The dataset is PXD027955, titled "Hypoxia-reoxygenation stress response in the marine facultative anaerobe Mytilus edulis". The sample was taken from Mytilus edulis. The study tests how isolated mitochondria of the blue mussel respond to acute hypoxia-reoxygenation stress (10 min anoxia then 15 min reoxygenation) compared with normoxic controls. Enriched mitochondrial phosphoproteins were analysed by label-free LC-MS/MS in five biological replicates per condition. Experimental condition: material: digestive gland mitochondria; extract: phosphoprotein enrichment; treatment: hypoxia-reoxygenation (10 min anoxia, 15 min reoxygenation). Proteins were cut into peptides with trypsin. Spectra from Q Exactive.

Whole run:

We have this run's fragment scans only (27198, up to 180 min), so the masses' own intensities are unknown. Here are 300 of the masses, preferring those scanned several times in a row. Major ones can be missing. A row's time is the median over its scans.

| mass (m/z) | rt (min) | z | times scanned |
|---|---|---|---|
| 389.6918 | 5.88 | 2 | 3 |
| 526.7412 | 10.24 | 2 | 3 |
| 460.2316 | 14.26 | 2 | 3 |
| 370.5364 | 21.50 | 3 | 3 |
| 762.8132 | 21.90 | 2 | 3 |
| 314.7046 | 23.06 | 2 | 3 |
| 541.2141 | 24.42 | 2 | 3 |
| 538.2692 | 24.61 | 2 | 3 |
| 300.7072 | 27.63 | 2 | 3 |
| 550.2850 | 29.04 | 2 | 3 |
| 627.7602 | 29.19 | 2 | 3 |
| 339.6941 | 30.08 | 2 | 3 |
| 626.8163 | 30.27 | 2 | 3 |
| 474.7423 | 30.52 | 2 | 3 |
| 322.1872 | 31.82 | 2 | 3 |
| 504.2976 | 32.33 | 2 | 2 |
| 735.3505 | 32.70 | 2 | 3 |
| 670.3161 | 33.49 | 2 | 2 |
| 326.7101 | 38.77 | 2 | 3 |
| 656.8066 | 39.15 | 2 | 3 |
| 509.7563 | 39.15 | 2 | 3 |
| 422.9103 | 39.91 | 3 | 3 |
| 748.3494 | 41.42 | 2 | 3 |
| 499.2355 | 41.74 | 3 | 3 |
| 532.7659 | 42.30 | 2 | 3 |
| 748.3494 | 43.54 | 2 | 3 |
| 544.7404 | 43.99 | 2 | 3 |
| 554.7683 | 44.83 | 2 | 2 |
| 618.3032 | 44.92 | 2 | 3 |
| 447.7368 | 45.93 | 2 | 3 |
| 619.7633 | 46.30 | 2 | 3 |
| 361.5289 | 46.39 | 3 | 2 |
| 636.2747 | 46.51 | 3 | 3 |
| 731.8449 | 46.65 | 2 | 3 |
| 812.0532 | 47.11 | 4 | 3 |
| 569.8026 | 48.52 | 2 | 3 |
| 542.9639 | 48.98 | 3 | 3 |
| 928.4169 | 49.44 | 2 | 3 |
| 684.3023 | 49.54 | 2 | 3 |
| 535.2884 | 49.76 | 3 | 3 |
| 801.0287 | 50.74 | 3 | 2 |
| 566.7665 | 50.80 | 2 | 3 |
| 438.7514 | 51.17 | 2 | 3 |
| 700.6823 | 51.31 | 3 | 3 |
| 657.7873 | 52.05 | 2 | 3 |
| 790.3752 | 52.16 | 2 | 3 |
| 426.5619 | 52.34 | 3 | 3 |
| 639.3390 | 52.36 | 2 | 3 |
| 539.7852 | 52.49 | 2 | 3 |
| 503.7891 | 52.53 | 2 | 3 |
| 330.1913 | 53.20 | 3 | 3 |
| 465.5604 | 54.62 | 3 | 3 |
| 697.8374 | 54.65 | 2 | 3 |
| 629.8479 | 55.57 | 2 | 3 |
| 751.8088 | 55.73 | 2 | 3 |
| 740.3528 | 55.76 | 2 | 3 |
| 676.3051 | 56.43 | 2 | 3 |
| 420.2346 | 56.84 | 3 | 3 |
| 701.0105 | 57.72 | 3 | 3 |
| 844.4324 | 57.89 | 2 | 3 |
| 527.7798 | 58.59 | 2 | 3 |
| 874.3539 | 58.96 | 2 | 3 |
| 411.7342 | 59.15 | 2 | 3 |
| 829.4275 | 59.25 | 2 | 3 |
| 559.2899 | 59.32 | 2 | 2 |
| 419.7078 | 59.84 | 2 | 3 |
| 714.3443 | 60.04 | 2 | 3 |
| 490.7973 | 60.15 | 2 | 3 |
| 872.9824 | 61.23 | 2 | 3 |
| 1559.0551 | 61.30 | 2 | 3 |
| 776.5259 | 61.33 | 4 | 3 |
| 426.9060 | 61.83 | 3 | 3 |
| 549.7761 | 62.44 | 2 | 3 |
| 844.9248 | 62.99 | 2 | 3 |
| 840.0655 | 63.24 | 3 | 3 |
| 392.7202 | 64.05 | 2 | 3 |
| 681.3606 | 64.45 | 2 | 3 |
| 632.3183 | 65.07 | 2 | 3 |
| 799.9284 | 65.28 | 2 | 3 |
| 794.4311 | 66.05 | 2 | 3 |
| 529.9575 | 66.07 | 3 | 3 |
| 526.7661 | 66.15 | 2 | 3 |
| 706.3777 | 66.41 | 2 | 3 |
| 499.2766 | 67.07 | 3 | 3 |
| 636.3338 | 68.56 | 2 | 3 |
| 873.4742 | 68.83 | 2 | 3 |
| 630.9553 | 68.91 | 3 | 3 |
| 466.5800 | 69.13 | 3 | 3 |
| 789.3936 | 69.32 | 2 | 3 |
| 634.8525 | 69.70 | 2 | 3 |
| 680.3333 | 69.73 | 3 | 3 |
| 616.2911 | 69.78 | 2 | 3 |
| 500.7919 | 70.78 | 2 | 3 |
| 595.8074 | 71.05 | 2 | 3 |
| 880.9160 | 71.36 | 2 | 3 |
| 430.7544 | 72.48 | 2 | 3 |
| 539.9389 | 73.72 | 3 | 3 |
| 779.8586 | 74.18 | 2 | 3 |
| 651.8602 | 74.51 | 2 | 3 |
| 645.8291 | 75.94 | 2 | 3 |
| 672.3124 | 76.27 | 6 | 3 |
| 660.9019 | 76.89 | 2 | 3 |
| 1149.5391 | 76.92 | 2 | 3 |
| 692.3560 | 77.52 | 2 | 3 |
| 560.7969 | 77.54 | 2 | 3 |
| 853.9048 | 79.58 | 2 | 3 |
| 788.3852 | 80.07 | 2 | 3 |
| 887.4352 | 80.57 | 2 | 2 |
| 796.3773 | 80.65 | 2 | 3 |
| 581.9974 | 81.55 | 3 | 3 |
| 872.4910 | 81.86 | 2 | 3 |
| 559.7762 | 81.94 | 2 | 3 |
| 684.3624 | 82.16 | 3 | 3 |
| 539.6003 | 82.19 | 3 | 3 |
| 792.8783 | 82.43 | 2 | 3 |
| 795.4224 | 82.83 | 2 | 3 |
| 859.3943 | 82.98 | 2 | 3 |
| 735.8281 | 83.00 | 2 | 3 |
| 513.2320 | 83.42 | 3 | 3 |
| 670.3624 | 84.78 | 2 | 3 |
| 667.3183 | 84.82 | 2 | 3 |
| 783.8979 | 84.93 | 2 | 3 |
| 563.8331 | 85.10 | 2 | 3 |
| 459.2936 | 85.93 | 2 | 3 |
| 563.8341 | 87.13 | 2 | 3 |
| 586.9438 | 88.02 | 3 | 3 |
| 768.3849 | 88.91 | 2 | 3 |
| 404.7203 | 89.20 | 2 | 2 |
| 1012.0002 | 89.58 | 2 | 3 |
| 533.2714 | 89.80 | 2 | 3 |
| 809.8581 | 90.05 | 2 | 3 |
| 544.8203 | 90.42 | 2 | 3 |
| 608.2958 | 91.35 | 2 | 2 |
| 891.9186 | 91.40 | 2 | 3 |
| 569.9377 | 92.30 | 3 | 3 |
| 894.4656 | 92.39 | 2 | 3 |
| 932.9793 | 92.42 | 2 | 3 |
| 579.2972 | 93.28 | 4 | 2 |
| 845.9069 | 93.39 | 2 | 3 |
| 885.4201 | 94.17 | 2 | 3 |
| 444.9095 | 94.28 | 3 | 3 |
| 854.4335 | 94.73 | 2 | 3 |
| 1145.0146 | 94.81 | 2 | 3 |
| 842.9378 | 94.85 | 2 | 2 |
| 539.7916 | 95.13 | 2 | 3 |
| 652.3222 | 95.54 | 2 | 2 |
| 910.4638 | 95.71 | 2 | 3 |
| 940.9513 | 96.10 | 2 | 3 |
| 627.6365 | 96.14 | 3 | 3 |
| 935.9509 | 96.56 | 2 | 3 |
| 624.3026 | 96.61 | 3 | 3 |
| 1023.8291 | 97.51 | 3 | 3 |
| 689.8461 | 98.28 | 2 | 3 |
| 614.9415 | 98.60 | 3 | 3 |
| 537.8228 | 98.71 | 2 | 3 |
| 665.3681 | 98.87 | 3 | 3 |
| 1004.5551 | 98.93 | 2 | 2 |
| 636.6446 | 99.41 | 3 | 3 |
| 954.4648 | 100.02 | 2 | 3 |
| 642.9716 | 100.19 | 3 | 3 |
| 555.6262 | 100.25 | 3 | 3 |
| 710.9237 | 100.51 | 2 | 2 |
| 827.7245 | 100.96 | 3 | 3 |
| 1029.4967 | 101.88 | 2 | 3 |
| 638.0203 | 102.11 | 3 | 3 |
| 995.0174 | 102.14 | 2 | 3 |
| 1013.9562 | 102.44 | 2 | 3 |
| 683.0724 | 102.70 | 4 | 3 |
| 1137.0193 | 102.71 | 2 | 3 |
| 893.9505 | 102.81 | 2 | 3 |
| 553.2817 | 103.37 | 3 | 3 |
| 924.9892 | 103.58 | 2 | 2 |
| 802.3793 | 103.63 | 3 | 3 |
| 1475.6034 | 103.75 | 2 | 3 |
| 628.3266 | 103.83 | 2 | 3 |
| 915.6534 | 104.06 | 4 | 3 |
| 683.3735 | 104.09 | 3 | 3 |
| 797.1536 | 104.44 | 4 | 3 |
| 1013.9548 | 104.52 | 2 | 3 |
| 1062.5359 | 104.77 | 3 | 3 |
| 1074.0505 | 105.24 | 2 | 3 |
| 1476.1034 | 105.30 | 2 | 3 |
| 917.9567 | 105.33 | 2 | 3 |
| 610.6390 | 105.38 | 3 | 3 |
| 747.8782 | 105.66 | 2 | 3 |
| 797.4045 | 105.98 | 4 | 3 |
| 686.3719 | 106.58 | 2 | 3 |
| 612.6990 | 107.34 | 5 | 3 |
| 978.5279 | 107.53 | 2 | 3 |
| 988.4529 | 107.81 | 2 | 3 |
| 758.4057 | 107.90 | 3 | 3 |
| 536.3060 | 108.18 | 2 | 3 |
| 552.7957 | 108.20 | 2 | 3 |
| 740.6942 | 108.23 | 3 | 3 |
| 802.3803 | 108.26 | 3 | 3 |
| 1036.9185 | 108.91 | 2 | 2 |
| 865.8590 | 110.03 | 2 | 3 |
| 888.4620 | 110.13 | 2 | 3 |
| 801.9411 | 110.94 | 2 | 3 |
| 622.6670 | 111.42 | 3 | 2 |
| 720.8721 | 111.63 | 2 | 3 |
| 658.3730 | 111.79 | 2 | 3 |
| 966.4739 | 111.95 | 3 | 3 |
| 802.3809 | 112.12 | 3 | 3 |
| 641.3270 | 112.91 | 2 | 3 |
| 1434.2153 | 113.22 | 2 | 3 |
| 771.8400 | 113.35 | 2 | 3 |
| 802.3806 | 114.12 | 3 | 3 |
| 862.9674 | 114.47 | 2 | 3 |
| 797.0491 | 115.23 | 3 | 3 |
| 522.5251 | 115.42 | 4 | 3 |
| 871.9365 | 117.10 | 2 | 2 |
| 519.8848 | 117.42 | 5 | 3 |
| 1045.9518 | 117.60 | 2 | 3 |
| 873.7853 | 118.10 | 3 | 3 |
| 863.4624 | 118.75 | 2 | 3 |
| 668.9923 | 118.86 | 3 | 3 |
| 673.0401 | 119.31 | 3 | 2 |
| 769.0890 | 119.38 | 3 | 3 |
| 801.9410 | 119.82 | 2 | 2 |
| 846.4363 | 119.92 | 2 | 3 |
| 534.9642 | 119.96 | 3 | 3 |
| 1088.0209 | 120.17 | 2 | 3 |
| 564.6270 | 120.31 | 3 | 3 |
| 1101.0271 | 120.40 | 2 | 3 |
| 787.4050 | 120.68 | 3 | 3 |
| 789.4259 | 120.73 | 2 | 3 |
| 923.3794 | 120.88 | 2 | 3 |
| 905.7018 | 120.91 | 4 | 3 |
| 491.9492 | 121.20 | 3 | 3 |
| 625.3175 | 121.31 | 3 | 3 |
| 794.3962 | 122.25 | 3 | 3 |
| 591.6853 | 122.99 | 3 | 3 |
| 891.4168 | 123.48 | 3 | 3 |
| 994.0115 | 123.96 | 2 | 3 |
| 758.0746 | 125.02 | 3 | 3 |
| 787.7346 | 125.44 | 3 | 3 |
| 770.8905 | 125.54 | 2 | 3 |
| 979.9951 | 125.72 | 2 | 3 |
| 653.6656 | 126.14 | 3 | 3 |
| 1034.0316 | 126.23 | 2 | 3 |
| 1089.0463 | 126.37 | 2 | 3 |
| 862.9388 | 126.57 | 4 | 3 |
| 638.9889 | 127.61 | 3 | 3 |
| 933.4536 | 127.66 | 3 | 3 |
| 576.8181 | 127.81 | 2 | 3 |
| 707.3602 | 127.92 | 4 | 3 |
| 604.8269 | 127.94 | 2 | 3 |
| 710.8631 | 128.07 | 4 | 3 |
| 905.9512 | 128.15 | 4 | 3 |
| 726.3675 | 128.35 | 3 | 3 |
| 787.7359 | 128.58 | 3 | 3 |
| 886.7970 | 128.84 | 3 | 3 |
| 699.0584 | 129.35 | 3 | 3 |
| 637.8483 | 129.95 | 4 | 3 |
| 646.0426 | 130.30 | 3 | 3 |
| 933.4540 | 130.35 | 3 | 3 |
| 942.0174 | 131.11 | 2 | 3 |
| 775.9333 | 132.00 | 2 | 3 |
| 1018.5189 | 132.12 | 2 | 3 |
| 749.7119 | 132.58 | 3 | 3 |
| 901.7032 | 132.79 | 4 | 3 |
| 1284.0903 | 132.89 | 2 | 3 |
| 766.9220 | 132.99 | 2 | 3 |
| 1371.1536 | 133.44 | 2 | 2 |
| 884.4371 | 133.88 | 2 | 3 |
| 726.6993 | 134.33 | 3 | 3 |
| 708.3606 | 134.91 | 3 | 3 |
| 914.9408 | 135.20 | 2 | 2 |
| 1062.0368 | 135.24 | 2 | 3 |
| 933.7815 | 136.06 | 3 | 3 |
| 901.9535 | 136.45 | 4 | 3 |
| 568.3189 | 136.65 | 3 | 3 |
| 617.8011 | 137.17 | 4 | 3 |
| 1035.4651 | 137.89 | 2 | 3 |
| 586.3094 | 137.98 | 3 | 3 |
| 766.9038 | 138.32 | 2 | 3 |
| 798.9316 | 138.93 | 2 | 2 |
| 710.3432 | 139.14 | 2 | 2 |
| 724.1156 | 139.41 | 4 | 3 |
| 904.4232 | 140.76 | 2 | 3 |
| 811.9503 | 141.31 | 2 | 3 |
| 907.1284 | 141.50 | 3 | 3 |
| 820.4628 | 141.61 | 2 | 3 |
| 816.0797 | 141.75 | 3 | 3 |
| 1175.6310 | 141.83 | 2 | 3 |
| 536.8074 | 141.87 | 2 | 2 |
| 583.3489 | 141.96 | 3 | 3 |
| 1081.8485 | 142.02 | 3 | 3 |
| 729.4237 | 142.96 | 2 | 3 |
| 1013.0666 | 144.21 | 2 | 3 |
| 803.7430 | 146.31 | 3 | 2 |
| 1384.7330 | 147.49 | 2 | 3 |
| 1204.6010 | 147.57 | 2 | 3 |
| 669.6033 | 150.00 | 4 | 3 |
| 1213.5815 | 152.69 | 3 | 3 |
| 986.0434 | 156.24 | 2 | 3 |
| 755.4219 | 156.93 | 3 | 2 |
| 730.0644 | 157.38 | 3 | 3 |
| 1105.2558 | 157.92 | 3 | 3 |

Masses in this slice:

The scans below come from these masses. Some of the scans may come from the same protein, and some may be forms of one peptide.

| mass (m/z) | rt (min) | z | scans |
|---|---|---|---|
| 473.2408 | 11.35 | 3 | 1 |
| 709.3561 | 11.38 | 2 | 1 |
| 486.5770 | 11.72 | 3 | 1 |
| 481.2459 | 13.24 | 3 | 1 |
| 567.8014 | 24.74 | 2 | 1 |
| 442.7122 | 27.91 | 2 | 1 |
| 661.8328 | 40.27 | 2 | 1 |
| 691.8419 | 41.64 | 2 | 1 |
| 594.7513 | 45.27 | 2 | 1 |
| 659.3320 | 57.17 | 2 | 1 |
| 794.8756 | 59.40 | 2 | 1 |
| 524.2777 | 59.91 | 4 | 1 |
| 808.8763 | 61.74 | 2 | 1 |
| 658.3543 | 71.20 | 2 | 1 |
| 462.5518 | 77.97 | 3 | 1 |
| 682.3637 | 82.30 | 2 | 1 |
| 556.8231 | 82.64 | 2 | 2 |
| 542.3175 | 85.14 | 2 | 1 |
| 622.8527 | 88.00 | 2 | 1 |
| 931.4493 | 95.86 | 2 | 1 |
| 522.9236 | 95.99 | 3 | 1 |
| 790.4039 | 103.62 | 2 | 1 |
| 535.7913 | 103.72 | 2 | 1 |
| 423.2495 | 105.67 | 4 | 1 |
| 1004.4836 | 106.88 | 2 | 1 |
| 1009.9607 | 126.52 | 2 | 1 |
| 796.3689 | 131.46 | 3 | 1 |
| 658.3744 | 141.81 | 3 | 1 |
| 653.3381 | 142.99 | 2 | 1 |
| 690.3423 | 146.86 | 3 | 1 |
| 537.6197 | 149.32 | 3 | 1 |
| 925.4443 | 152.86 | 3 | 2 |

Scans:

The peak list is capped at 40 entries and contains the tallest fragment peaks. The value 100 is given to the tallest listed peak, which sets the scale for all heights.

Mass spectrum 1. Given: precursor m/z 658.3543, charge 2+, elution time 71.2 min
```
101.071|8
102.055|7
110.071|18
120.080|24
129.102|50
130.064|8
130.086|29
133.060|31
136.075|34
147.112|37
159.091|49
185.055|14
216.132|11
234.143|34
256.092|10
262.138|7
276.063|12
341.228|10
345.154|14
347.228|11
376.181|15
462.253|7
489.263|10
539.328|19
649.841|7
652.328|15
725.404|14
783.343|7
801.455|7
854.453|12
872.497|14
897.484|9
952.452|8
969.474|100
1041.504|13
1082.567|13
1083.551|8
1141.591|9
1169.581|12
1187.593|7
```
Interpreted peaks: 147.112 y1 +K | 234.143 y2 +S | 347.228 y3 +L | 462.253 y4 +D | 341.228 b3 +RLA | 539.328 b5 +PT | 725.404 b6 +W | 854.453 b7 +E | 969.474 b8 +D | 1082.567 b9 +L | 1169.581 b10 +S | 129.102 y1-H2O | 130.086 y1-NH3 | 216.132 y2-H2O | 1141.591 y10-H2O | 952.452 b8-NH3 | 649.841 parent-NH3++ | 102.055 E immonium | 159.091 W immonium
Call: RLAPTWEDLSK
Confidence in the match: secure, 99%
Source protein: TXNDC5 (MEDL_68026, A0A8S3VG93)

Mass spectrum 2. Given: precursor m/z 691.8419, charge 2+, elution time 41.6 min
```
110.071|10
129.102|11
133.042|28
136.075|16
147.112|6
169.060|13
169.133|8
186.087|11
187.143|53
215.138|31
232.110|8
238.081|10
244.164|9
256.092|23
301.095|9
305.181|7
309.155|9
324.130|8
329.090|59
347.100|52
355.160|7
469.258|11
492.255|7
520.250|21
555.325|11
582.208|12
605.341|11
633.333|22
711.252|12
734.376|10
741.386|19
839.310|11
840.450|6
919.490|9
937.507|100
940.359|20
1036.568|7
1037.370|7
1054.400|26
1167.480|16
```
Interpreted peaks: 147.112 y1 +K | 305.181 y3 +TG | 555.325 y5 +HI | 741.386 y7 +GE | 840.450 y8 +V | 937.507 y9 +P | 469.258 y9++ | 1036.568 y10 +V | 347.100 b3 +EGC(+57.02) | 129.102 y1-H2O | 919.490 y9-H2O | 169.060 b2-H2O | 329.090 b3-H2O | 324.130 internal-GEH | 520.250 internal-PVGEH | 633.333 internal-PVGEHI | 110.071 H immonium | 133.042 C(cam) immonium
Call: EGC(+57.02)VPVGEHITGK
Confidence in the match: secure, 99%
Source protein: Uncharacterized protein (MEDL_32011, A0A8S3SFH6)
Probably mixed in: TLLNTQEC(+57.02)C(+57.02)SR, charge 2, m/z 691.31; its peaks: 215.138 b2 | 582.208 y4 | 711.252 y5 | 839.310 y6 | 940.359 y7 | 1054.400 y8 | 1167.480 y9

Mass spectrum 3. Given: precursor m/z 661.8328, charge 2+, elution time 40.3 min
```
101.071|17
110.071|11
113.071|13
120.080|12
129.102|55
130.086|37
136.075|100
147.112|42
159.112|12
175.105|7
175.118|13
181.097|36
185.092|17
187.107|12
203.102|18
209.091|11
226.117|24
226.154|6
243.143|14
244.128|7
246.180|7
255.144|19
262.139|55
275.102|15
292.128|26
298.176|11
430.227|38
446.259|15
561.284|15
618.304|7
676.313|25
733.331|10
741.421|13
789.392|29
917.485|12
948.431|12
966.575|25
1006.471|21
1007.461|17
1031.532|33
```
Interpreted peaks: 147.112 y1 +K | 262.139 y2 +D | 446.259 y4 +AI | 561.284 y5 +D | 676.313 y6 +D | 789.392 y7 +I | 917.485 y8 +K | 1031.532 y9 +N | 292.128 b2 +YQ | 948.431 b8 | 129.102 y1-H2O | 130.086 y1-NH3 | 244.128 y2-H2O | 275.102 b2-NH3 | 243.143 internal-NK | 101.071 Q immonium | 136.075 Y immonium
Call: YQNKIDDAIDK
Confidence in the match: secure, 99%
Source protein: Receptor expression-enhancing protein (MEDL_48386, A0A8S3TWG9)

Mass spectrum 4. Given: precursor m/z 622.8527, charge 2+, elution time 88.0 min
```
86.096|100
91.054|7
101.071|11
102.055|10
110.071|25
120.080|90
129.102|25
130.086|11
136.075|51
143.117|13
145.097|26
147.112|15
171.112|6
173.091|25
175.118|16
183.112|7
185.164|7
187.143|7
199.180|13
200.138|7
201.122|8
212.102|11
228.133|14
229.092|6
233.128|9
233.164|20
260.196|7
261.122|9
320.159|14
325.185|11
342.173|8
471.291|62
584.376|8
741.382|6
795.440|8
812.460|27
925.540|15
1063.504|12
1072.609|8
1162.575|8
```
Interpreted peaks: 147.112 y1 +K | 260.196 y2 +L | 471.291 y4 +PN | 584.376 y5 +L | 812.460 y7 +NN | 925.540 y8 +I | 1072.609 y9 +F | 173.091 b2 +TA | 320.159 b3 +F | 129.102 y1-H2O | 130.086 y1-NH3 | 795.440 y7-NH3 | 145.097 a2 | 200.138 internal-IN-CO | 212.102 internal-PN | 228.133 internal-IN | 229.092 internal-NN | 325.185 internal-NLP | 342.173 internal-INN | 86.096 L/I immonium | 120.080 F immonium
Call: TAFINNLPNLK
Confidence in the match: secure, 99%
Source protein: endothelin-converting enzyme 1 (MEDL_24137, A0A8S3RYZ5)

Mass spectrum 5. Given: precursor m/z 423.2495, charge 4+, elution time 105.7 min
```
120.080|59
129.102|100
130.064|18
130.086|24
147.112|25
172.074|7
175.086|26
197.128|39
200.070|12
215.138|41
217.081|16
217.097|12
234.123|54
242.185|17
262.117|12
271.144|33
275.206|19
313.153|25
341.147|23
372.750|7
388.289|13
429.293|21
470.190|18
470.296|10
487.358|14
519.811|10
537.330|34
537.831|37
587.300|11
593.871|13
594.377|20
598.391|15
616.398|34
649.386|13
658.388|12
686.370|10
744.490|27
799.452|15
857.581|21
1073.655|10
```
Interpreted peaks: 147.112 y1 +K | 275.206 y2 +K | 388.289 y3 +L | 487.358 y4 +V | 616.398 y5 +E | 744.490 y6 +K | 372.750 y6++ | 857.581 y7 +L | 429.293 y7++ | 1073.655 y9 +SE | 537.330 y9++ | 593.871 y10++ +L | 658.388 y11++ +E | 262.117 b2 +NF | 129.102 y1-H2O | 130.086 y1-NH3 | 598.391 y5-H2O | 649.386 y11-H2O++ | 234.123 a2 | 217.081 internal-SE | 242.185 internal-LK | 470.296 internal-LKEV | 120.080 F immonium | 537.831 y9++ M+1
Call: NFLELSELKEVLKK
Confidence in the match: secure, 99%
Source protein: V-type proton ATPase subunit a (MEDL_43983, A0A8S3TBN6)

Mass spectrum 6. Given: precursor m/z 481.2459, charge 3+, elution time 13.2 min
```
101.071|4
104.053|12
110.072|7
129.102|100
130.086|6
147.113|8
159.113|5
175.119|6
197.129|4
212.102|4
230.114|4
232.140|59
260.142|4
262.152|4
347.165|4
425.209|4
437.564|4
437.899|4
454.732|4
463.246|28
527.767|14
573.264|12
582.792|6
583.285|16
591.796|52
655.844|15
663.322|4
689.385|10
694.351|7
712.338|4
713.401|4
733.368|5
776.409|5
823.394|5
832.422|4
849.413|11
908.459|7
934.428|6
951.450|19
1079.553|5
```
Interpreted peaks: 175.119 y1 +R | 232.140 y2 +G | 347.165 y3 +D | 573.264 y5 +PE | 463.246 y8++ +PVR | 527.767 y9++ +E | 591.796 y10++ +Q | 655.844 y11++ +K | 437.564 y11+++ | 260.142 b2 +MK | 712.338 y6-NH3 | 908.459 y8-NH3 | 454.732 y8-NH3++ | 582.792 y10-H2O++ | 583.285 y10-NH3++ | 197.129 internal-PV | 694.351 internal-PVRPED | 101.071 Q immonium | 104.053 M immonium | 437.899 y11+++ M+1
Call: MKQEPVRPEDGR
Confidence in the match: secure, 99%
Source protein: RHOA (MEDL_52839, A0A8S3U317)

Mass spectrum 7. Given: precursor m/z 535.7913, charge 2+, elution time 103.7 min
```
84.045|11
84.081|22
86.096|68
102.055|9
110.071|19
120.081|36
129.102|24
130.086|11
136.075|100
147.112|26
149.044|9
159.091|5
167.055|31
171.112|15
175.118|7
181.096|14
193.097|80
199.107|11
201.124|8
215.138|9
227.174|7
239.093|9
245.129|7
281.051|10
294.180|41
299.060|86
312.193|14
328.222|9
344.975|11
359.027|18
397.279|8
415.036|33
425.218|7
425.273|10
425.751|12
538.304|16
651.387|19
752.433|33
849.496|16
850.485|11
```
Interpreted peaks: 147.112 y1 +K | 294.180 y2 +F | 425.218 y3 +M | 538.304 y4 +L | 651.387 y5 +L | 752.433 y6 +T | 129.102 y1-H2O | 130.086 y1-NH3 | 193.097 a2 | 171.112 internal-PT-CO | 181.096 internal-PT-H2O | 199.107 internal-PT | 215.138 internal-TL | 227.174 internal-LL | 245.129 internal-LM | 312.193 internal-PTL | 328.222 internal-TLL | 425.273 internal-PTLL | 84.081 K-NH3 immonium | 86.096 L/I immonium | 120.081 F immonium | 136.075 Y immonium
Call: GYPTLLMFK picked at isotope +1
Confidence in the match: secure, 99%
Source protein: TXNDC5 (MEDL_68026, A0A8S3VG93)

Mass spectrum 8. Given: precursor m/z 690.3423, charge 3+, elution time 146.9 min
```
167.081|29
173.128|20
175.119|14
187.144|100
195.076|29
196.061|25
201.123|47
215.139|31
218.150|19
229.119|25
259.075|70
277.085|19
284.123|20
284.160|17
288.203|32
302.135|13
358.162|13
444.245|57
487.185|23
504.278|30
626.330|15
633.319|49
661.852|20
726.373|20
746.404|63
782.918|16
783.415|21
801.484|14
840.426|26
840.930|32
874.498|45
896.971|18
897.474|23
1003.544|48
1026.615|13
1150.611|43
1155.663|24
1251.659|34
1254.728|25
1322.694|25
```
Interpreted peaks: 175.119 y1 +R | 288.203 y2 +L | 504.278 y4 +SE | 633.319 y5 +E | 746.404 y6 +I | 874.498 y7 +K | 1003.544 y8 +E | 1150.611 y9 +F | 1251.659 y10 +T | 626.330 y10++ | 1322.694 y11 +A | 661.852 y11++ | 726.373 y12++ +E | 782.918 y13++ +L | 840.426 y14++ +D | 896.971 y15++ +I | 277.085 b2 +EM(+15.99) | 259.075 b2-H2O | 487.185 b4-H2O | 201.123 internal-ID-CO | 229.119 internal-ID | 284.123 internal-EAT-H2O | 302.135 internal-EAT | 358.162 internal-DLE | 783.415 y13++ M+1 | 840.930 y14++ M+1 | 897.474 y15++ M+1
Call: EM(+15.99)IDLEATFEKIESELR
Confidence in the match: secure, 99%
Source protein: V-type proton ATPase subunit a (MEDL_43983, A0A8S3TBN6)

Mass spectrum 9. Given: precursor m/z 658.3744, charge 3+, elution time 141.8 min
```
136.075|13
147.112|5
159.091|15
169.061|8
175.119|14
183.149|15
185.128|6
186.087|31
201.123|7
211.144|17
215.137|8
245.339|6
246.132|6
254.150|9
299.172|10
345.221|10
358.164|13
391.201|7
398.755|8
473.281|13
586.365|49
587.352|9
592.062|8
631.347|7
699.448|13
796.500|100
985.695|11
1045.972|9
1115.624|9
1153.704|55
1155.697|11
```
Interpreted peaks: 175.119 y1 +R | 345.221 y3 +GL | 473.281 y4 +Q | 586.365 y5 +I | 699.448 y6 +L | 796.500 y7 +P | 398.755 y7++ | 1153.704 y10 +PFI | 186.087 b2 +AN | 299.172 b3 +I | 169.061 b2-NH3 | 183.149 internal-IP-CO | 211.144 internal-IP
Call: ANIEDFKPFIPLIQGLR picked at isotope +2
Confidence in the match: secure, 99%
Source protein: DNAH (MEDL_52616, A0A8S3U9W2)

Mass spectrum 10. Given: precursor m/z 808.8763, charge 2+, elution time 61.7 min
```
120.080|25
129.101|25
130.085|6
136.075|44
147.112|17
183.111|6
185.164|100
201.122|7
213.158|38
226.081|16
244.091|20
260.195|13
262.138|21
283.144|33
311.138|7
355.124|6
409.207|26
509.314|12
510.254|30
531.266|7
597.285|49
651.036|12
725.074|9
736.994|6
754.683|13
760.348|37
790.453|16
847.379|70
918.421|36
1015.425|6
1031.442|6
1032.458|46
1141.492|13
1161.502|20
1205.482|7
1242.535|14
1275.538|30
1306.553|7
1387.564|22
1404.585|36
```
Interpreted peaks: 147.112 y1 +K | 262.138 y2 +D | 409.207 y3 +F | 510.254 y4 +T | 597.285 y5 +S | 760.348 y6 +Y | 847.379 y7 +S | 918.421 y8 +A | 1032.458 y9 +N | 1161.502 y10 +E | 1275.538 y11 +N | 1404.585 y12 +E | 213.158 b2 +LV | 129.101 y1-H2O | 130.085 y1-NH3 | 1015.425 y9-NH3 | 1387.564 y12-NH3 | 185.164 a2 | 226.081 internal-EN-H2O | 244.091 internal-EN | 120.080 F immonium | 136.075 Y immonium
Call: LVENENASYSTFDK
Confidence in the match: secure, 99%
Source protein: PIEZO1_2 (MEDL_60183, A0A8S3URJ4)

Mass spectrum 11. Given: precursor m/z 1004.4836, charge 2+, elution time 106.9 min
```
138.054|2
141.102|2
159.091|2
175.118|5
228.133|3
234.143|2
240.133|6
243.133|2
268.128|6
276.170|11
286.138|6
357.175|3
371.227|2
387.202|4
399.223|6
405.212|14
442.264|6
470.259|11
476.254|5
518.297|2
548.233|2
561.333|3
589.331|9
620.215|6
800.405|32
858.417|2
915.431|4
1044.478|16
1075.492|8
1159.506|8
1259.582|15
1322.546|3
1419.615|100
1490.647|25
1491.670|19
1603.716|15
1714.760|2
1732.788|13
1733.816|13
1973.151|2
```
Interpreted peaks: 175.118 y1 +R | 800.405 y5 | 915.431 y6 +D | 1044.478 y7 +E | 1159.506 y8 +D | 1322.546 y9 +Y | 1419.615 y10 +P | 1490.647 y11 +A | 1603.716 y12 +L | 1732.788 y13 +E | 276.170 b2 +FK | 405.212 b3 +E | 518.297 b4 +L | 589.331 b5 +A | 1714.760 y13-H2O | 387.202 b3-H2O | 1075.492 b9-H2O | 243.133 internal-EL | 371.227 internal-KEL | 442.264 internal-KELA | 620.215 internal-PYDED | 159.091 W immonium
Call: FKELAPYDEDWYYIR
Confidence in the match: probable, 90%
Source protein: Small ribosomal subunit protein eS19 (MEDL_41839, A0A8S3T4R2)

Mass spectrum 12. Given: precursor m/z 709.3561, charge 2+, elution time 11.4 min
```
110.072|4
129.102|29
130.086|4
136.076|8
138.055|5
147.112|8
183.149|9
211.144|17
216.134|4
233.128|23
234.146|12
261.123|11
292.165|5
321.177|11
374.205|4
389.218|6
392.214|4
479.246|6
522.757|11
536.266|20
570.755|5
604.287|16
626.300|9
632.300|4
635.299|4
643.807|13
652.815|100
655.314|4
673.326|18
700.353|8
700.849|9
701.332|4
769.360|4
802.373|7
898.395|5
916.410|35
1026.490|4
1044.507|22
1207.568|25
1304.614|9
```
Interpreted peaks: 147.112 y1 +K | 234.146 y2 +S | 321.177 y3 +S | 392.214 y4 +A | 479.246 y5 +S | 536.266 y6 +G | 673.326 y7 +H | 802.373 y8 +E | 916.410 y9 +N | 1044.507 y10 +K | 522.757 y10++ | 1207.568 y11 +Y | 604.287 y11++ | 1304.614 y12 +P | 652.815 y12++ | 211.144 b2 +IP | 374.205 b3 +Y | 1026.490 b9 | 129.102 y1-H2O | 130.086 y1-NH3 | 216.134 y2-H2O | 655.314 y7-H2O | 898.395 y9-H2O | 643.807 y12-H2O++ | 183.149 a2 | 700.353 parent-H2O++ | 700.849 parent-NH3++ | 233.128 internal-PY-CO | 261.123 internal-PY | 292.165 internal-YK | 389.218 internal-PYK | 632.300 internal-PYKNE | 769.360 internal-PYKNEH | 110.072 H immonium | 136.076 Y immonium
Call: IPYKNEHGSASSK
Confidence in the match: secure, 99%
Source protein: Failed axon connections homolog (MEDL_21447, A0A8S3RQK6)

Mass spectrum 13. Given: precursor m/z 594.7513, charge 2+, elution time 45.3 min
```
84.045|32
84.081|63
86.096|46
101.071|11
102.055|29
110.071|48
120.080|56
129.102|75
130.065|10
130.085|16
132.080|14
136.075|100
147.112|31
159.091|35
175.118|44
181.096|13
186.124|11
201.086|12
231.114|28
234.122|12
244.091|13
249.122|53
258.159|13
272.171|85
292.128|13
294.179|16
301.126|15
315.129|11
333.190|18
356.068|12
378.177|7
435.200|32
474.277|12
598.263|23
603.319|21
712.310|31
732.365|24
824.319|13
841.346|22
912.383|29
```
Interpreted peaks: 147.112 y1 +K | 378.177 y3 +C(+57.02)A | 435.200 y4 +G | 598.263 y5 +Y | 712.310 y6 +N | 841.346 y7 +E | 912.383 y8 +A | 129.102 y1-H2O | 130.085 y1-NH3 | 824.319 y7-NH3 | 102.055 a1 | 249.122 a2 | 315.129 internal-AEN | 84.045 E-H2O immonium | 84.081 K-NH3 immonium | 120.080 F immonium | 136.075 Y immonium
Call: EFAENYGC(+57.02)AK
Confidence in the match: secure, 99%
Source protein: endothelin-converting enzyme 1 (MEDL_24137, A0A8S3RYZ5)

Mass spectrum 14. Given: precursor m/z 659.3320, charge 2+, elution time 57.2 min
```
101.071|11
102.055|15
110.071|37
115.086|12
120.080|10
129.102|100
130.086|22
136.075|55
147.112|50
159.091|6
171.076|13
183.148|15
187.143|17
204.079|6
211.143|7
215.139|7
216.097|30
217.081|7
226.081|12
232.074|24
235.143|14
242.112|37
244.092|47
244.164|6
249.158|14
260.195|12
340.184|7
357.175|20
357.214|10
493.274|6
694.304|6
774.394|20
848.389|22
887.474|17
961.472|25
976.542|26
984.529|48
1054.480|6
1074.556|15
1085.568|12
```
Interpreted peaks: 147.112 y1 +K | 260.195 y2 +I | 774.394 y7 | 887.474 y8 +I | 984.529 y9 +P | 1085.568 y10 +T | 232.074 b2 +AC(+57.02) | 129.102 y1-H2O | 130.086 y1-NH3 | 204.079 a2 | 340.184 internal-PIE | 357.175 internal-IEN | 102.055 E immonium
Call: AC(+57.02)TPIENAAEIK picked at isotope +1
Confidence in the match: secure, 99%
Source protein: alpha-1,2-Mannosidase (MEDL_54055, A0A8S3UEE0)

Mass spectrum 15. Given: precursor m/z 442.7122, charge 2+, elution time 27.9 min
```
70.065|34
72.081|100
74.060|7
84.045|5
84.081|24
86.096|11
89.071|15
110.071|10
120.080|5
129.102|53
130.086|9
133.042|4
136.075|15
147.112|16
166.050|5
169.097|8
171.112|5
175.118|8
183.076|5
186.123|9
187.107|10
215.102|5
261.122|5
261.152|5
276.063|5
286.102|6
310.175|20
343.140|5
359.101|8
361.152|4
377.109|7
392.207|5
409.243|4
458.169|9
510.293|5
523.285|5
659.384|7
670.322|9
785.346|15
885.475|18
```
Interpreted peaks: 147.112 y1 +K | 310.175 y2 +Y | 409.243 y3 +V | 510.293 y4 +T | 670.322 y5 +C(+57.02) | 785.346 y6 +D | 215.102 b2 +VD | 129.102 y1-H2O | 130.086 y1-NH3 | 458.169 b4-H2O | 187.107 a2 | 276.063 internal-DC(+57.02) | 343.140 internal-C(+57.02)TV-H2O | 359.101 internal-DC(+57.02)T-H2O | 361.152 internal-C(+57.02)TV | 377.109 internal-DC(+57.02)T | 72.081 V immonium | 74.060 T immonium | 84.081 K-NH3 immonium | 133.042 C(cam) immonium | 136.075 Y immonium
Call: VDC(+57.02)TVYK
Confidence in the match: secure, 99%
Source protein: TXNDC5 (MEDL_68026, A0A8S3VG93)

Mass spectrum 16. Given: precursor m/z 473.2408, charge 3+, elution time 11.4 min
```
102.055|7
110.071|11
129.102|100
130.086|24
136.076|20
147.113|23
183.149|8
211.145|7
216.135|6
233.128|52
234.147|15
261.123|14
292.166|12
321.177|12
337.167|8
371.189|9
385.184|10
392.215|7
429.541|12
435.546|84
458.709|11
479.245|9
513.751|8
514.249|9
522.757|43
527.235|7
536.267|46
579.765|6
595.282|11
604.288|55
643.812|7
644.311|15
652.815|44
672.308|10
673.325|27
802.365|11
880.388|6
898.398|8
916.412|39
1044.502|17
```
The same neutral mass as scan 12, at another charge and at about the same time. Shared peaks include that scan's y6, y7, y8, y9, y10, y10++, y11++ and y12++.
Interpreted peaks: 147.113 y1 +K | 234.147 y2 +S | 321.177 y3 +S | 392.215 y4 +A | 479.245 y5 +S | 536.267 y6 +G | 673.325 y7 +H | 337.167 y7++ | 802.365 y8 +E | 916.412 y9 +N | 458.709 y9++ | 1044.502 y10 +K | 522.757 y10++ | 604.288 y11++ +Y | 652.815 y12++ +P | 435.546 y12+++ | 211.145 b2 +IP | 513.751 b9++ | 129.102 y1-H2O | 130.086 y1-NH3 | 216.135 y2-H2O | 898.398 y9-H2O | 595.282 y11-H2O++ | 643.812 y12-H2O++ | 183.149 a2 | 233.128 internal-PY-CO | 261.123 internal-PY | 292.166 internal-YK | 102.055 E immonium | 110.071 H immonium | 136.076 Y immonium | 514.249 b9++ M+1
Call: IPYKNEHGSASSK
Confidence in the match: secure, 99%
Source protein: Failed axon connections homolog (MEDL_21447, A0A8S3RQK6)

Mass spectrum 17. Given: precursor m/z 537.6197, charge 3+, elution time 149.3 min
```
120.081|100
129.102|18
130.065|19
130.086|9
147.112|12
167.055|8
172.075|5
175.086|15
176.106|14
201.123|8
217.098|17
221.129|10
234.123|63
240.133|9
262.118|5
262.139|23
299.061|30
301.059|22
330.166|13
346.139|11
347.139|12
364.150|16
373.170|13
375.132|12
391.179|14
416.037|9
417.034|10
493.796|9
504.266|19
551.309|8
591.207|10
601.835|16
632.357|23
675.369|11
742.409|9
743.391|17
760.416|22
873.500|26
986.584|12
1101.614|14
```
Interpreted peaks: 147.112 y1 +K | 262.139 y2 +D | 391.179 y3 +E | 504.266 y4 +I | 632.357 y5 +K | 760.416 y6 +Q | 873.500 y7 +L | 986.584 y8 +L | 493.796 y8++ | 1101.614 y9 +D | 551.309 y9++ | 601.835 y10++ +T | 262.118 b2 +NF | 129.102 y1-H2O | 130.086 y1-NH3 | 373.170 y3-H2O | 742.409 y6-H2O | 743.391 y6-NH3 | 234.123 a2 | 330.166 internal-TDL | 346.139 internal-FTD-H2O | 364.150 internal-FTD | 120.081 F immonium
Call: NFFTDLLQKIEDK
Confidence in the match: secure, 99%
Source protein: Receptor expression-enhancing protein (MEDL_48386, A0A8S3TWG9)

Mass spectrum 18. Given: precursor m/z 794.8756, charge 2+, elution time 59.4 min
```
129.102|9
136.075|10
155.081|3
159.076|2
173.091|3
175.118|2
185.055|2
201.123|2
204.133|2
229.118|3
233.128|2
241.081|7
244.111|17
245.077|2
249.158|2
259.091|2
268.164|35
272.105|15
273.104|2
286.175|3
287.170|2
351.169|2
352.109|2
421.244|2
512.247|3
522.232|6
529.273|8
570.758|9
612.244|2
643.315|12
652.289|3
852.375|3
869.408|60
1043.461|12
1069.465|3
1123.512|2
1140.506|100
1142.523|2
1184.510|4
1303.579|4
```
Interpreted peaks: 175.118 y1 +R | 529.273 y4 +PQE | 643.315 y5 +N | 869.408 y7 +PE | 1043.461 y8 +C(+71.04) | 522.232 y8++ | 1140.506 y9 +P | 570.758 y9++ | 1303.579 y10 +Y | 652.289 y10++ | 173.091 b2 +AT | 286.175 b3 +L | 512.247 y4-NH3 | 852.375 y7-NH3 | 155.081 b2-H2O | 268.164 b3-H2O | 244.111 internal-PC(+71.04)-CO | 272.105 internal-PC(+71.04) | 612.244 internal-PC(+71.04)PEN | 136.075 Y immonium
Call: ATLYPC(+71.04)PENPQER
Confidence in the match: probable, 90%
Source protein: V-type proton ATPase subunit a (MEDL_43983, A0A8S3TBN6)

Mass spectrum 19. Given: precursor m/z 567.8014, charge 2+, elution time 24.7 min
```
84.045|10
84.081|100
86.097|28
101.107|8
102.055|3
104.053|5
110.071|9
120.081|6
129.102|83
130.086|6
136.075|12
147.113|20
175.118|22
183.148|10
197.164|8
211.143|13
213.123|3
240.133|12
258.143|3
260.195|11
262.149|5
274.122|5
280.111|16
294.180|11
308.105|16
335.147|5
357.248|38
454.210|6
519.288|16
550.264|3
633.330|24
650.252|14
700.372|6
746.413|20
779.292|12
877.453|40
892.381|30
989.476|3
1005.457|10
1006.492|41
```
Interpreted peaks: 175.118 y1 +R | 519.288 y5 | 633.330 y6 +N | 746.413 y7 +L | 877.453 y8 +M | 1006.492 y9 +E | 258.143 b2 +KE | 989.476 y9-NH3 | 240.133 b2-H2O | 101.107 a1 | 84.045 E-H2O immonium | 84.081 K-NH3 immonium | 86.097 L/I immonium | 102.055 E immonium | 104.053 M immonium
Call: KEMLNGVSTR
Confidence in the match: secure, 99%
Source protein: V-type proton ATPase subunit a (MEDL_43983, A0A8S3TBN6)

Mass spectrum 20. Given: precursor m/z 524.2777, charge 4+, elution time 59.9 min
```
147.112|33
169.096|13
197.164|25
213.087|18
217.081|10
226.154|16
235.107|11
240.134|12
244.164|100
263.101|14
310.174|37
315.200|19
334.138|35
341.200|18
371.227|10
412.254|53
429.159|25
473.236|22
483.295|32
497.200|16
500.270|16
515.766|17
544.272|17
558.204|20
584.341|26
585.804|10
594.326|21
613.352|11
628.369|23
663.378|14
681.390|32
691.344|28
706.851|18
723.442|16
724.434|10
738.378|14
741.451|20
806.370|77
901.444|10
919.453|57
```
Interpreted peaks: 147.112 y1 +K | 244.164 y2 +P | 315.200 y3 +A | 412.254 y4 +P | 483.295 y5 +A | 584.341 y6 +T | 681.390 y7 +P | 341.200 y7++ | 500.270 b4 | 628.369 b5 +K | 741.451 b6 +I | 371.227 b6++ | 706.851 b12++ | 226.154 y2-H2O | 663.378 y7-H2O | 240.134 b2-H2O | 723.442 b6-H2O | 724.434 b6-NH3 | 169.096 internal-AP | 213.087 internal-PD | 217.081 internal-DT | 429.159 internal-PDTD | 558.204 internal-PDTDE
Call: KEELKIPDTDENPTAPAPK picked at isotope +1
Confidence in the match: secure, 99%
Source protein: V-type proton ATPase subunit a (MEDL_43983, A0A8S3TBN6)

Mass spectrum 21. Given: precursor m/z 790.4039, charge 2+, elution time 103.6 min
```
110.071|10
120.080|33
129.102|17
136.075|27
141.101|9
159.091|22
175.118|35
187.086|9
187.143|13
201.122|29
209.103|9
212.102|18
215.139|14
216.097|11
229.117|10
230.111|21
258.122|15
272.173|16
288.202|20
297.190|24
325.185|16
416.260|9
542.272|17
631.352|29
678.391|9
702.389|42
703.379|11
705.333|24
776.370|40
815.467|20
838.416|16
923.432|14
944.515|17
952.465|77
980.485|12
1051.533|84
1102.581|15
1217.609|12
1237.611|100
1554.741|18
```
Interpreted peaks: 175.118 y1 +R | 288.202 y2 +L | 678.391 y5 +YNI | 838.416 y6 +C(+57.02) | 952.465 y7 +N | 1051.533 y8 +V | 1237.611 y9 +W | 230.111 b3 +AGT | 212.102 b3-H2O | 325.185 b4-H2O | 187.143 internal-TI-CO | 215.139 internal-TI | 136.075 Y immonium | 159.091 W immonium
Call: AGTIWVNC(+57.02)YNILR
Confidence in the match: secure, 99%
Source protein: Omega-crystallin (MEDL_55966, A0A8S3UK90)

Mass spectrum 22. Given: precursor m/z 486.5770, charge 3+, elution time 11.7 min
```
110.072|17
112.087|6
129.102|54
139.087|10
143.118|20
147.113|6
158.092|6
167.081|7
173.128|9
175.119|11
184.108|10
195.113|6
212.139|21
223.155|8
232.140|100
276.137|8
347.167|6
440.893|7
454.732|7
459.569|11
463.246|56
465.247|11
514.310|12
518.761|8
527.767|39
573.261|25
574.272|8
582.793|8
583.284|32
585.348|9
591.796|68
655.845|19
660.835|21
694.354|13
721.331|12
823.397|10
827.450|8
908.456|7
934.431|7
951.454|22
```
Compared with scan 6, the neutral mass is about 15.99 Da heavier. The peaks in common include that scan's y1, y2, y3, y5, y8++, y9++, y10++ and y11++. Shifted by that mass: scan 6's b2 to 276.137.
Interpreted peaks: 175.119 y1 +R | 232.140 y2 +G | 347.167 y3 +D | 573.261 y5 +PE | 463.246 y8++ +PVR | 527.767 y9++ +E | 591.796 y10++ +Q | 655.845 y11++ +K | 276.137 b2 +M(+15.99)K | 158.092 y1-NH3 | 908.456 y8-NH3 | 454.732 y8-NH3++ | 518.761 y9-H2O++ | 582.793 y10-H2O++ | 583.284 y10-NH3++ | 212.139 b2-CH4SO | 465.247 parent-CH4SO+++ | 694.354 internal-PVRPED | 112.087 R-NH3 immonium
Call: M(+15.99)KQEPVRPEDGR
Confidence in the match: secure, 99%
Source protein: RHOA (MEDL_52839, A0A8S3U317)

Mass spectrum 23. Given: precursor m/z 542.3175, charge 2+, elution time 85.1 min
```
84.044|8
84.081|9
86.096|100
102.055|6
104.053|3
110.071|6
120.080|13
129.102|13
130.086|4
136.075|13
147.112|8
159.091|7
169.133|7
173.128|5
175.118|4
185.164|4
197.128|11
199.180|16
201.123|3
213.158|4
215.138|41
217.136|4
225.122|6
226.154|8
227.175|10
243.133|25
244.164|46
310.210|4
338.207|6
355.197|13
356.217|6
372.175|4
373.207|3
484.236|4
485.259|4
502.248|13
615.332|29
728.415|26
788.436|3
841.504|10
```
Interpreted peaks: 147.112 y1 +K | 244.164 y2 +P | 373.207 y3 +E | 502.248 y4 +E | 615.332 y5 +I | 728.415 y6 +I | 841.504 y7 +I | 243.133 b2 +EL | 356.217 b3 +I | 129.102 y1-H2O | 130.086 y1-NH3 | 226.154 y2-H2O | 355.197 y3-H2O | 484.236 y4-H2O | 225.122 b2-H2O | 338.207 b3-H2O | 102.055 a1 | 215.138 a2 | 199.180 internal-LI-CO | 227.175 internal-LI | 372.175 internal-IEE | 485.259 internal-IIEE | 84.044 E-H2O immonium | 84.081 K-NH3 immonium | 86.096 L/I immonium
Call: ELIIIEEPK
Confidence in the match: secure, 99%
Source protein: PIEZO1_2 (MEDL_60183, A0A8S3URJ4)

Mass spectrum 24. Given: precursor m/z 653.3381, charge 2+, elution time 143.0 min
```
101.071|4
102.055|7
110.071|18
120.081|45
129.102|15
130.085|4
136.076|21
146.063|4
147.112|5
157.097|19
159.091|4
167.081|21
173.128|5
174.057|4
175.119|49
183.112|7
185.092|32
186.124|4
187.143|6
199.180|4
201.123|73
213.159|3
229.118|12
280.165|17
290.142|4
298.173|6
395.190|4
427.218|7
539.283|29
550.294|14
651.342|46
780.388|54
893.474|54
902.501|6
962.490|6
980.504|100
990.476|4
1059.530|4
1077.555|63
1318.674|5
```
Interpreted peaks: 175.119 y1 +R | 290.142 y2 +D | 550.294 y4 +FL | 651.342 y5 +T | 780.388 y6 +E | 893.474 y7 +L | 980.504 y8 +S | 1077.555 y9 +P | 539.283 y9++ | 229.118 b2 +DL | 962.490 y8-H2O | 395.190 b4-H2O | 201.123 a2 | 298.173 a3 | 157.097 internal-PS-CO | 167.081 internal-PS-H2O | 185.092 internal-PS | 427.218 internal-PSLE | 102.055 E immonium | 120.081 F immonium
Call: DLPSLETFLDR
Confidence in the match: secure, 99%
Source protein: a variant or close relative of TXNDC5 (MEDL_68026, A0A8S3VG93)

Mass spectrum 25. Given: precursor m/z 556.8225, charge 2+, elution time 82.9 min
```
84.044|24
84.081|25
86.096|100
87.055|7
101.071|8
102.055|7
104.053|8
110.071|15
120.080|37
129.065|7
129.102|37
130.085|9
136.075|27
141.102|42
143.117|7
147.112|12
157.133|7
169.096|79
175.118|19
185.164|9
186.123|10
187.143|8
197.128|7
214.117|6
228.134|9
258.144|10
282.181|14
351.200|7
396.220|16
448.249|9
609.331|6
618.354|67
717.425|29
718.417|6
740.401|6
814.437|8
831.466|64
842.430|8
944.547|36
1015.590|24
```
Interpreted peaks: none made
Call: no reliable match

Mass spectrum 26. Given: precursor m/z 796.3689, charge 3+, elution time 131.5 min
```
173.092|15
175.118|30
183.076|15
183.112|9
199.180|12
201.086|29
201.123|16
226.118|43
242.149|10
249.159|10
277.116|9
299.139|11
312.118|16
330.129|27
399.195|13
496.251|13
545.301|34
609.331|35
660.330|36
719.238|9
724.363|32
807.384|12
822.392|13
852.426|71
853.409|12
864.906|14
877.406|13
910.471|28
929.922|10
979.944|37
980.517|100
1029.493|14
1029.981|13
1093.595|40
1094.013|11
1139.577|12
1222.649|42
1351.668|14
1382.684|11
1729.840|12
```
Interpreted peaks: 175.118 y1 +R | 496.251 y4 +SSF | 609.331 y5 +I | 724.363 y6 +D | 852.426 y7 +Q | 980.517 y8 +K | 1093.595 y9 +I | 1222.649 y10 +E | 1351.668 y11 +E | 807.384 y13++ +DF | 864.906 y14++ +D | 979.944 y16++ +TE | 1029.493 y17++ +V | 1094.013 y18++ +E | 201.086 b2 +EA | 330.129 b3 +E | 183.076 b2-H2O | 312.118 b3-H2O | 173.092 a2 | 183.112 internal-VT-H2O | 201.123 internal-VT | 277.116 internal-FE
Call: EAEVTEDDFEEIKQDISSFR
Confidence in the match: secure, 99%
Source protein: TRPC7 (MEDL_45432, A0A8S3TMF7)

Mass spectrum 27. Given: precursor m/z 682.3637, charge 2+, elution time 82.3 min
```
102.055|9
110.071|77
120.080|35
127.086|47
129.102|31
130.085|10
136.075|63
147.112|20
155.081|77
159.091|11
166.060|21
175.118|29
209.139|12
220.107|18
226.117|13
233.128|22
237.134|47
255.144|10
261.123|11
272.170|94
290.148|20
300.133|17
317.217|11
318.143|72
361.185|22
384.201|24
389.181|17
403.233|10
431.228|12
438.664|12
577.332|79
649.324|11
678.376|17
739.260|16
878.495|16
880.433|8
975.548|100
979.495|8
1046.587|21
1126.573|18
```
Interpreted peaks: 147.112 y1 +K | 317.217 y3 +GI | 577.332 y5 +PY | 678.376 y6 +T | 878.495 y8 +SL | 975.548 y9 +P | 1046.587 y10 +A | 155.081 b2 +GP | 318.143 b3 +Y | 389.181 b4 +A | 129.102 y1-H2O | 130.085 y1-NH3 | 300.133 b3-H2O | 127.086 a2 | 290.148 a3 | 361.185 a4 | 233.128 internal-PY-CO | 261.123 internal-PY | 431.228 internal-PYGI | 136.075 Y immonium
Call: GPYAPSLTPYGIK
Confidence in the match: secure, 99%
Source protein: Failed axon connections homolog (MEDL_21447, A0A8S3RQK6)

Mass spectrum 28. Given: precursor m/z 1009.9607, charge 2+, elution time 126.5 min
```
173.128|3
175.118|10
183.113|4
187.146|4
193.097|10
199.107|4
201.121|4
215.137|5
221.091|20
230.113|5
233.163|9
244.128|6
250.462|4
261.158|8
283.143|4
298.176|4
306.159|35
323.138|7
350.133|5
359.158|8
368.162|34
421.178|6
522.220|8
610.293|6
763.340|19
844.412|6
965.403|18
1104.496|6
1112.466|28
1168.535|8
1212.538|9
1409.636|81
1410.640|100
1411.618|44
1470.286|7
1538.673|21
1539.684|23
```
Interpreted peaks: 175.118 y1 +R | 306.159 y2 +M | 763.340 y6 | 965.403 y8 +SD | 1112.466 y9 +F | 1409.636 y12 +PTV | 1538.673 y13 +E | 221.091 b2 +GY | 368.162 b3 +F | 610.293 b5 +IE | 193.097 a2 | 199.107 internal-PT | 233.163 internal-FI-CO | 261.158 internal-FI | 298.176 internal-PTV | 350.133 internal-FSD | 1410.640 y12 M+1 | 1539.684 y13 M+1
Call: GYFIEPTVFSDVNEDMR
Confidence in the match: secure, 99%
Source protein: Omega-crystallin (MEDL_55966, A0A8S3UK90)

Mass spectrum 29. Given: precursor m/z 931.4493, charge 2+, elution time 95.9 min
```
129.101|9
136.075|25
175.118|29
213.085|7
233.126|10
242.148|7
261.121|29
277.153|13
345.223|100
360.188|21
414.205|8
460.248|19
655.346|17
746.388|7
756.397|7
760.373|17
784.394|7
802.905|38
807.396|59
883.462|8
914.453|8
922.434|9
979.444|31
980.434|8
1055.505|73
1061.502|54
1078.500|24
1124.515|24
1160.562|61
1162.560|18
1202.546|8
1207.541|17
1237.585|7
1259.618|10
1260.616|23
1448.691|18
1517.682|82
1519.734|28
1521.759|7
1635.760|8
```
Interpreted peaks: 175.118 y1 +R | 345.223 y3 +IG | 460.248 y4 +D | 807.396 y7 +FAE | 922.434 y8 +D | 979.444 y9 +G | 1078.500 y10 +V | 1207.541 y11 +E | 1448.691 y13 +LQ | 802.905 y14++ +R | 414.205 b4 | 655.346 b6 +LQ | 784.394 b7 +E | 883.462 b8 +V | 1055.505 b10 +GD | 1517.682 b14 | 1061.502 y10-NH3 | 756.397 a7 | 242.148 internal-LQ
Call: AADRLQEVGDFAEDIGR
Confidence in the match: probable, 90%
Source protein: Receptor expression-enhancing protein (MEDL_48386, A0A8S3TWG9)

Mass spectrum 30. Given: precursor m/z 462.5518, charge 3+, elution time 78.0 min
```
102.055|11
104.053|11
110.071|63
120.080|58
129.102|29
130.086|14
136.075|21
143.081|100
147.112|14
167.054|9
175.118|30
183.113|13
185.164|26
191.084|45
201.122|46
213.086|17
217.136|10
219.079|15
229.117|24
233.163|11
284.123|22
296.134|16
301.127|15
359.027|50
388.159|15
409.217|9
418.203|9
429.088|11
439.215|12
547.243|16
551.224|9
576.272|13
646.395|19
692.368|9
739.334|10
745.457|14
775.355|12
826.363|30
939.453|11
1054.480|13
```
Interpreted peaks: 147.112 y1 +K | 439.215 y3 +YE | 576.272 y4 +H | 739.334 y5 +Y | 826.363 y6 +S | 939.453 y7 +I | 1054.480 y8 +D | 219.079 b2 +SM | 129.102 y1-H2O | 130.086 y1-NH3 | 191.084 a2 | 388.159 internal-SYH | 551.224 internal-SYHY | 102.055 E immonium | 104.053 M immonium | 110.071 H immonium | 136.075 Y immonium
Call: SMLDISYHYEK
Confidence in the match: secure, 99%
Source protein: THD domain-containing protein (MEDL_58070, A0A8S3UIX5)

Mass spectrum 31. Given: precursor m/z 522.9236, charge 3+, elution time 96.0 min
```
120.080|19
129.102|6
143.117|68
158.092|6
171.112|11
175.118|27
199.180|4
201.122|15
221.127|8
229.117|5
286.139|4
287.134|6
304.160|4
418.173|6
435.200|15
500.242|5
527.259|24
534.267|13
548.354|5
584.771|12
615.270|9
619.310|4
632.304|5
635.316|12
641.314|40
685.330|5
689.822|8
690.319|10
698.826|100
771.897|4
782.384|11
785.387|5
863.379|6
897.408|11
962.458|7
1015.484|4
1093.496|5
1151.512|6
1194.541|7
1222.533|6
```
Interpreted peaks: 175.118 y1 +R | 304.160 y2 +E | 435.200 y3 +M | 534.267 y4 +V | 635.316 y5 +T | 782.384 y6 +F | 897.408 y7 +D | 527.259 y8++ +R | 584.771 y9++ +D | 641.314 y10++ +L | 698.826 y11++ +D | 171.112 b2 +GI | 286.139 b3 +D | 632.304 b11++ | 158.092 y1-NH3 | 287.134 y2-NH3 | 418.173 y3-NH3 | 1151.512 y9-NH3 | 689.822 y11-H2O++ | 690.319 y11-NH3++ | 1015.484 b9-H2O | 143.117 a2 | 201.122 internal-TV | 229.117 internal-ID | 500.242 internal-DLDR | 120.080 F immonium
Call: GIDLDRDFTVMER
Confidence in the match: secure, 99%
Source protein: Failed axon connections homolog (MEDL_21447, A0A8S3RQK6)

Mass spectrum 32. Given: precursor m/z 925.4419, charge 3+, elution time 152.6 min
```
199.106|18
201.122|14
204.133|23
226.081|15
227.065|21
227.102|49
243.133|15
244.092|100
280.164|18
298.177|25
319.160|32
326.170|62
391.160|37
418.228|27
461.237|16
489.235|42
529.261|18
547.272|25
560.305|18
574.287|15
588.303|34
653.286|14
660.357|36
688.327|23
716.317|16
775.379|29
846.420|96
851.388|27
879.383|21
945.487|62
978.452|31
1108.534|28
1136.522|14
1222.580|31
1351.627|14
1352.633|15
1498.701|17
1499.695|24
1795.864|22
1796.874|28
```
Interpreted peaks: 204.133 y2 +GK | 319.160 y3 +D | 418.228 y4 +V | 547.272 y5 +E | 660.357 y6 +I | 775.379 y7 +D | 846.420 y8 +A | 945.487 y9 +V | 1108.534 y10 +Y | 1222.580 y11 +N | 1351.627 y12 +E | 1498.701 y13 +F | 1795.864 y16 +PTV | 244.092 b2 +DQ | 391.160 b3 +F | 716.317 b6 +PEV | 879.383 b7 +Y | 978.452 b8 +V | 529.261 y5-H2O | 226.081 b2-H2O | 227.065 b2-NH3 | 688.327 a6 | 851.388 a7 | 199.106 internal-PT | 201.122 internal-TV | 227.102 internal-PE | 243.133 internal-IE | 280.164 internal-VPT-H2O | 298.177 internal-VPT | 326.170 internal-PEV | 461.237 internal-YVPT | 489.235 internal-PEVY | 574.287 internal-PTVFE | 588.303 internal-PEVYV | 1352.633 y12 M+1 | 1499.695 y13 M+1 | 1796.874 y16 M+1
Call: DQFPEVYVPTVFENYVADIEVDGK picked at isotope +1
Confidence in the match: probable, 85%
Source protein: RHOA (MEDL_52839, A0A8S3U317)

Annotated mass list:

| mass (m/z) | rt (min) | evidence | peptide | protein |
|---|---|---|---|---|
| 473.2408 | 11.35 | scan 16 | IPYKNEHGSASSK | Failed axon connections homolog (A0A8S3RQK6) |
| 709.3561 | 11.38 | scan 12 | IPYKNEHGSASSK | Failed axon connections homolog (A0A8S3RQK6) |
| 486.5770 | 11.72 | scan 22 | M(+15.99)KQEPVRPEDGR | RHOA (A0A8S3U317) |
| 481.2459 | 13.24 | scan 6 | MKQEPVRPEDGR | RHOA (A0A8S3U317) |
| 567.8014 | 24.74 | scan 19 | KEMLNGVSTR | V-type proton ATPase subunit a (A0A8S3TBN6) |
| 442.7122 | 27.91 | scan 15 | VDC(+57.02)TVYK | TXNDC5 (A0A8S3VG93) |
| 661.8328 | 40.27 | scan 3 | YQNKIDDAIDK | Receptor expression-enhancing protein (A0A8S3TWG9) |
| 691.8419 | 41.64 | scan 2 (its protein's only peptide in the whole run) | EGC(+57.02)VPVGEHITGK | Uncharacterized protein (A0A8S3SFH6) (rests on one peptide) |
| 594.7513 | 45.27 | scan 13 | EFAENYGC(+57.02)AK | endothelin-converting enzyme 1 (A0A8S3RYZ5) |
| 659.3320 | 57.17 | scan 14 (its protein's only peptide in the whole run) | AC(+57.02)TPIENAAEIK picked at isotope +1 | alpha-1,2-Mannosidase (A0A8S3UEE0) (rests on one peptide) |
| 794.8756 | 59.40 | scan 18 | ATLYPC(+71.04)PENPQER | V-type proton ATPase subunit a (A0A8S3TBN6) |
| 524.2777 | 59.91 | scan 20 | KEELKIPDTDENPTAPAPK picked at isotope +1 | V-type proton ATPase subunit a (A0A8S3TBN6) |
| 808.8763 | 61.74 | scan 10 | LVENENASYSTFDK | PIEZO1_2 (A0A8S3URJ4) |
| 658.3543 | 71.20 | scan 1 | RLAPTWEDLSK | TXNDC5 (A0A8S3VG93) |
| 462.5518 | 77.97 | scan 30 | SMLDISYHYEK | THD domain-containing protein (A0A8S3UIX5) |
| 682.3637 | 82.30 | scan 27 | GPYAPSLTPYGIK | Failed axon connections homolog (A0A8S3RQK6) |
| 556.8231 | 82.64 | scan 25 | unknown | - |
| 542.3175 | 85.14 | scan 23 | ELIIIEEPK | PIEZO1_2 (A0A8S3URJ4) |
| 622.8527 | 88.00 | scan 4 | TAFINNLPNLK | endothelin-converting enzyme 1 (A0A8S3RYZ5) |
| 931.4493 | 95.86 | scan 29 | AADRLQEVGDFAEDIGR | Receptor expression-enhancing protein (A0A8S3TWG9) |
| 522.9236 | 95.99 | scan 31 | GIDLDRDFTVMER | Failed axon connections homolog (A0A8S3RQK6) |
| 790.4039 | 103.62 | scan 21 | AGTIWVNC(+57.02)YNILR | Omega-crystallin (A0A8S3UK90) |
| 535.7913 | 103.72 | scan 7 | GYPTLLMFK picked at isotope +1 | TXNDC5 (A0A8S3VG93) |
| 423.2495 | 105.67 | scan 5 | NFLELSELKEVLKK | V-type proton ATPase subunit a (A0A8S3TBN6) |
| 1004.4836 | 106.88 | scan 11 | FKELAPYDEDWYYIR | Small ribosomal subunit protein eS19 (A0A8S3T4R2) |
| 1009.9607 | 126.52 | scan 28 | GYFIEPTVFSDVNEDMR | Omega-crystallin (A0A8S3UK90) |
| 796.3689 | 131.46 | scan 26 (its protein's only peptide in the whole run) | EAEVTEDDFEEIKQDISSFR | TRPC7 (A0A8S3TMF7) (rests on one peptide) |
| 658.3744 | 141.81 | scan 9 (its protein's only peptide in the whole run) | ANIEDFKPFIPLIQGLR picked at isotope +2 | DNAH (A0A8S3U9W2) (rests on one peptide) |
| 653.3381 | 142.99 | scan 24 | DLPSLETFLDR | a variant or close relative of TXNDC5 (A0A8S3VG93) |
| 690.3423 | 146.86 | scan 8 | EM(+15.99)IDLEATFEKIESELR | V-type proton ATPase subunit a (A0A8S3TBN6) |
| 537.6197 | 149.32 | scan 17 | NFFTDLLQKIEDK | Receptor expression-enhancing protein (A0A8S3TWG9) |
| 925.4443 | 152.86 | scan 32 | DQFPEVYVPTVFENYVADIEVDGK picked at isotope +1 | RHOA (A0A8S3U317) |

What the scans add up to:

- Scans 1, 7, 15 and 24: 4 peptides of TXNDC5 (MEDL_68026, A0A8S3VG93) or of its close relatives.
- Scans 3, 17 and 29: 3 peptides of Receptor expression-enhancing protein (MEDL_48386, A0A8S3TWG9). These scans cover residues 24-36 and 155-182 of its 200 residues.
- Scans 4 and 13: 2 peptides of endothelin-converting enzyme 1 (MEDL_24137, A0A8S3RYZ5). These scans cover residues 372-382 and 576-585 of its 598 residues.
- Scans 5, 8, 18, 19 and 20: 5 peptides of V-type proton ATPase subunit a (MEDL_43983, A0A8S3TBN6). These scans cover residues 75-110, 122-135 and 243-265 of its 715 residues.
- Scans 6, 22 and 32: 2 peptides of RHOA (MEDL_52839, A0A8S3U317). These scans cover residues 55-78 and 223-234 of its 281 residues.
- Scans 10 and 23: 2 peptides of PIEZO1_2 (MEDL_60183, A0A8S3URJ4). These scans cover residues 262-270 and 297-310 of its 551 residues.
- Scans 12, 16, 27 and 31: 3 peptides of Failed axon connections homolog (MEDL_21447, A0A8S3RQK6). These scans cover residues 52-64, 74-86 and 115-127 of its 280 residues.
- Scans 21 and 28: 2 peptides of Omega-crystallin (MEDL_55966, A0A8S3UK90). These scans cover residues 381-397 and 451-463 of its 502 residues.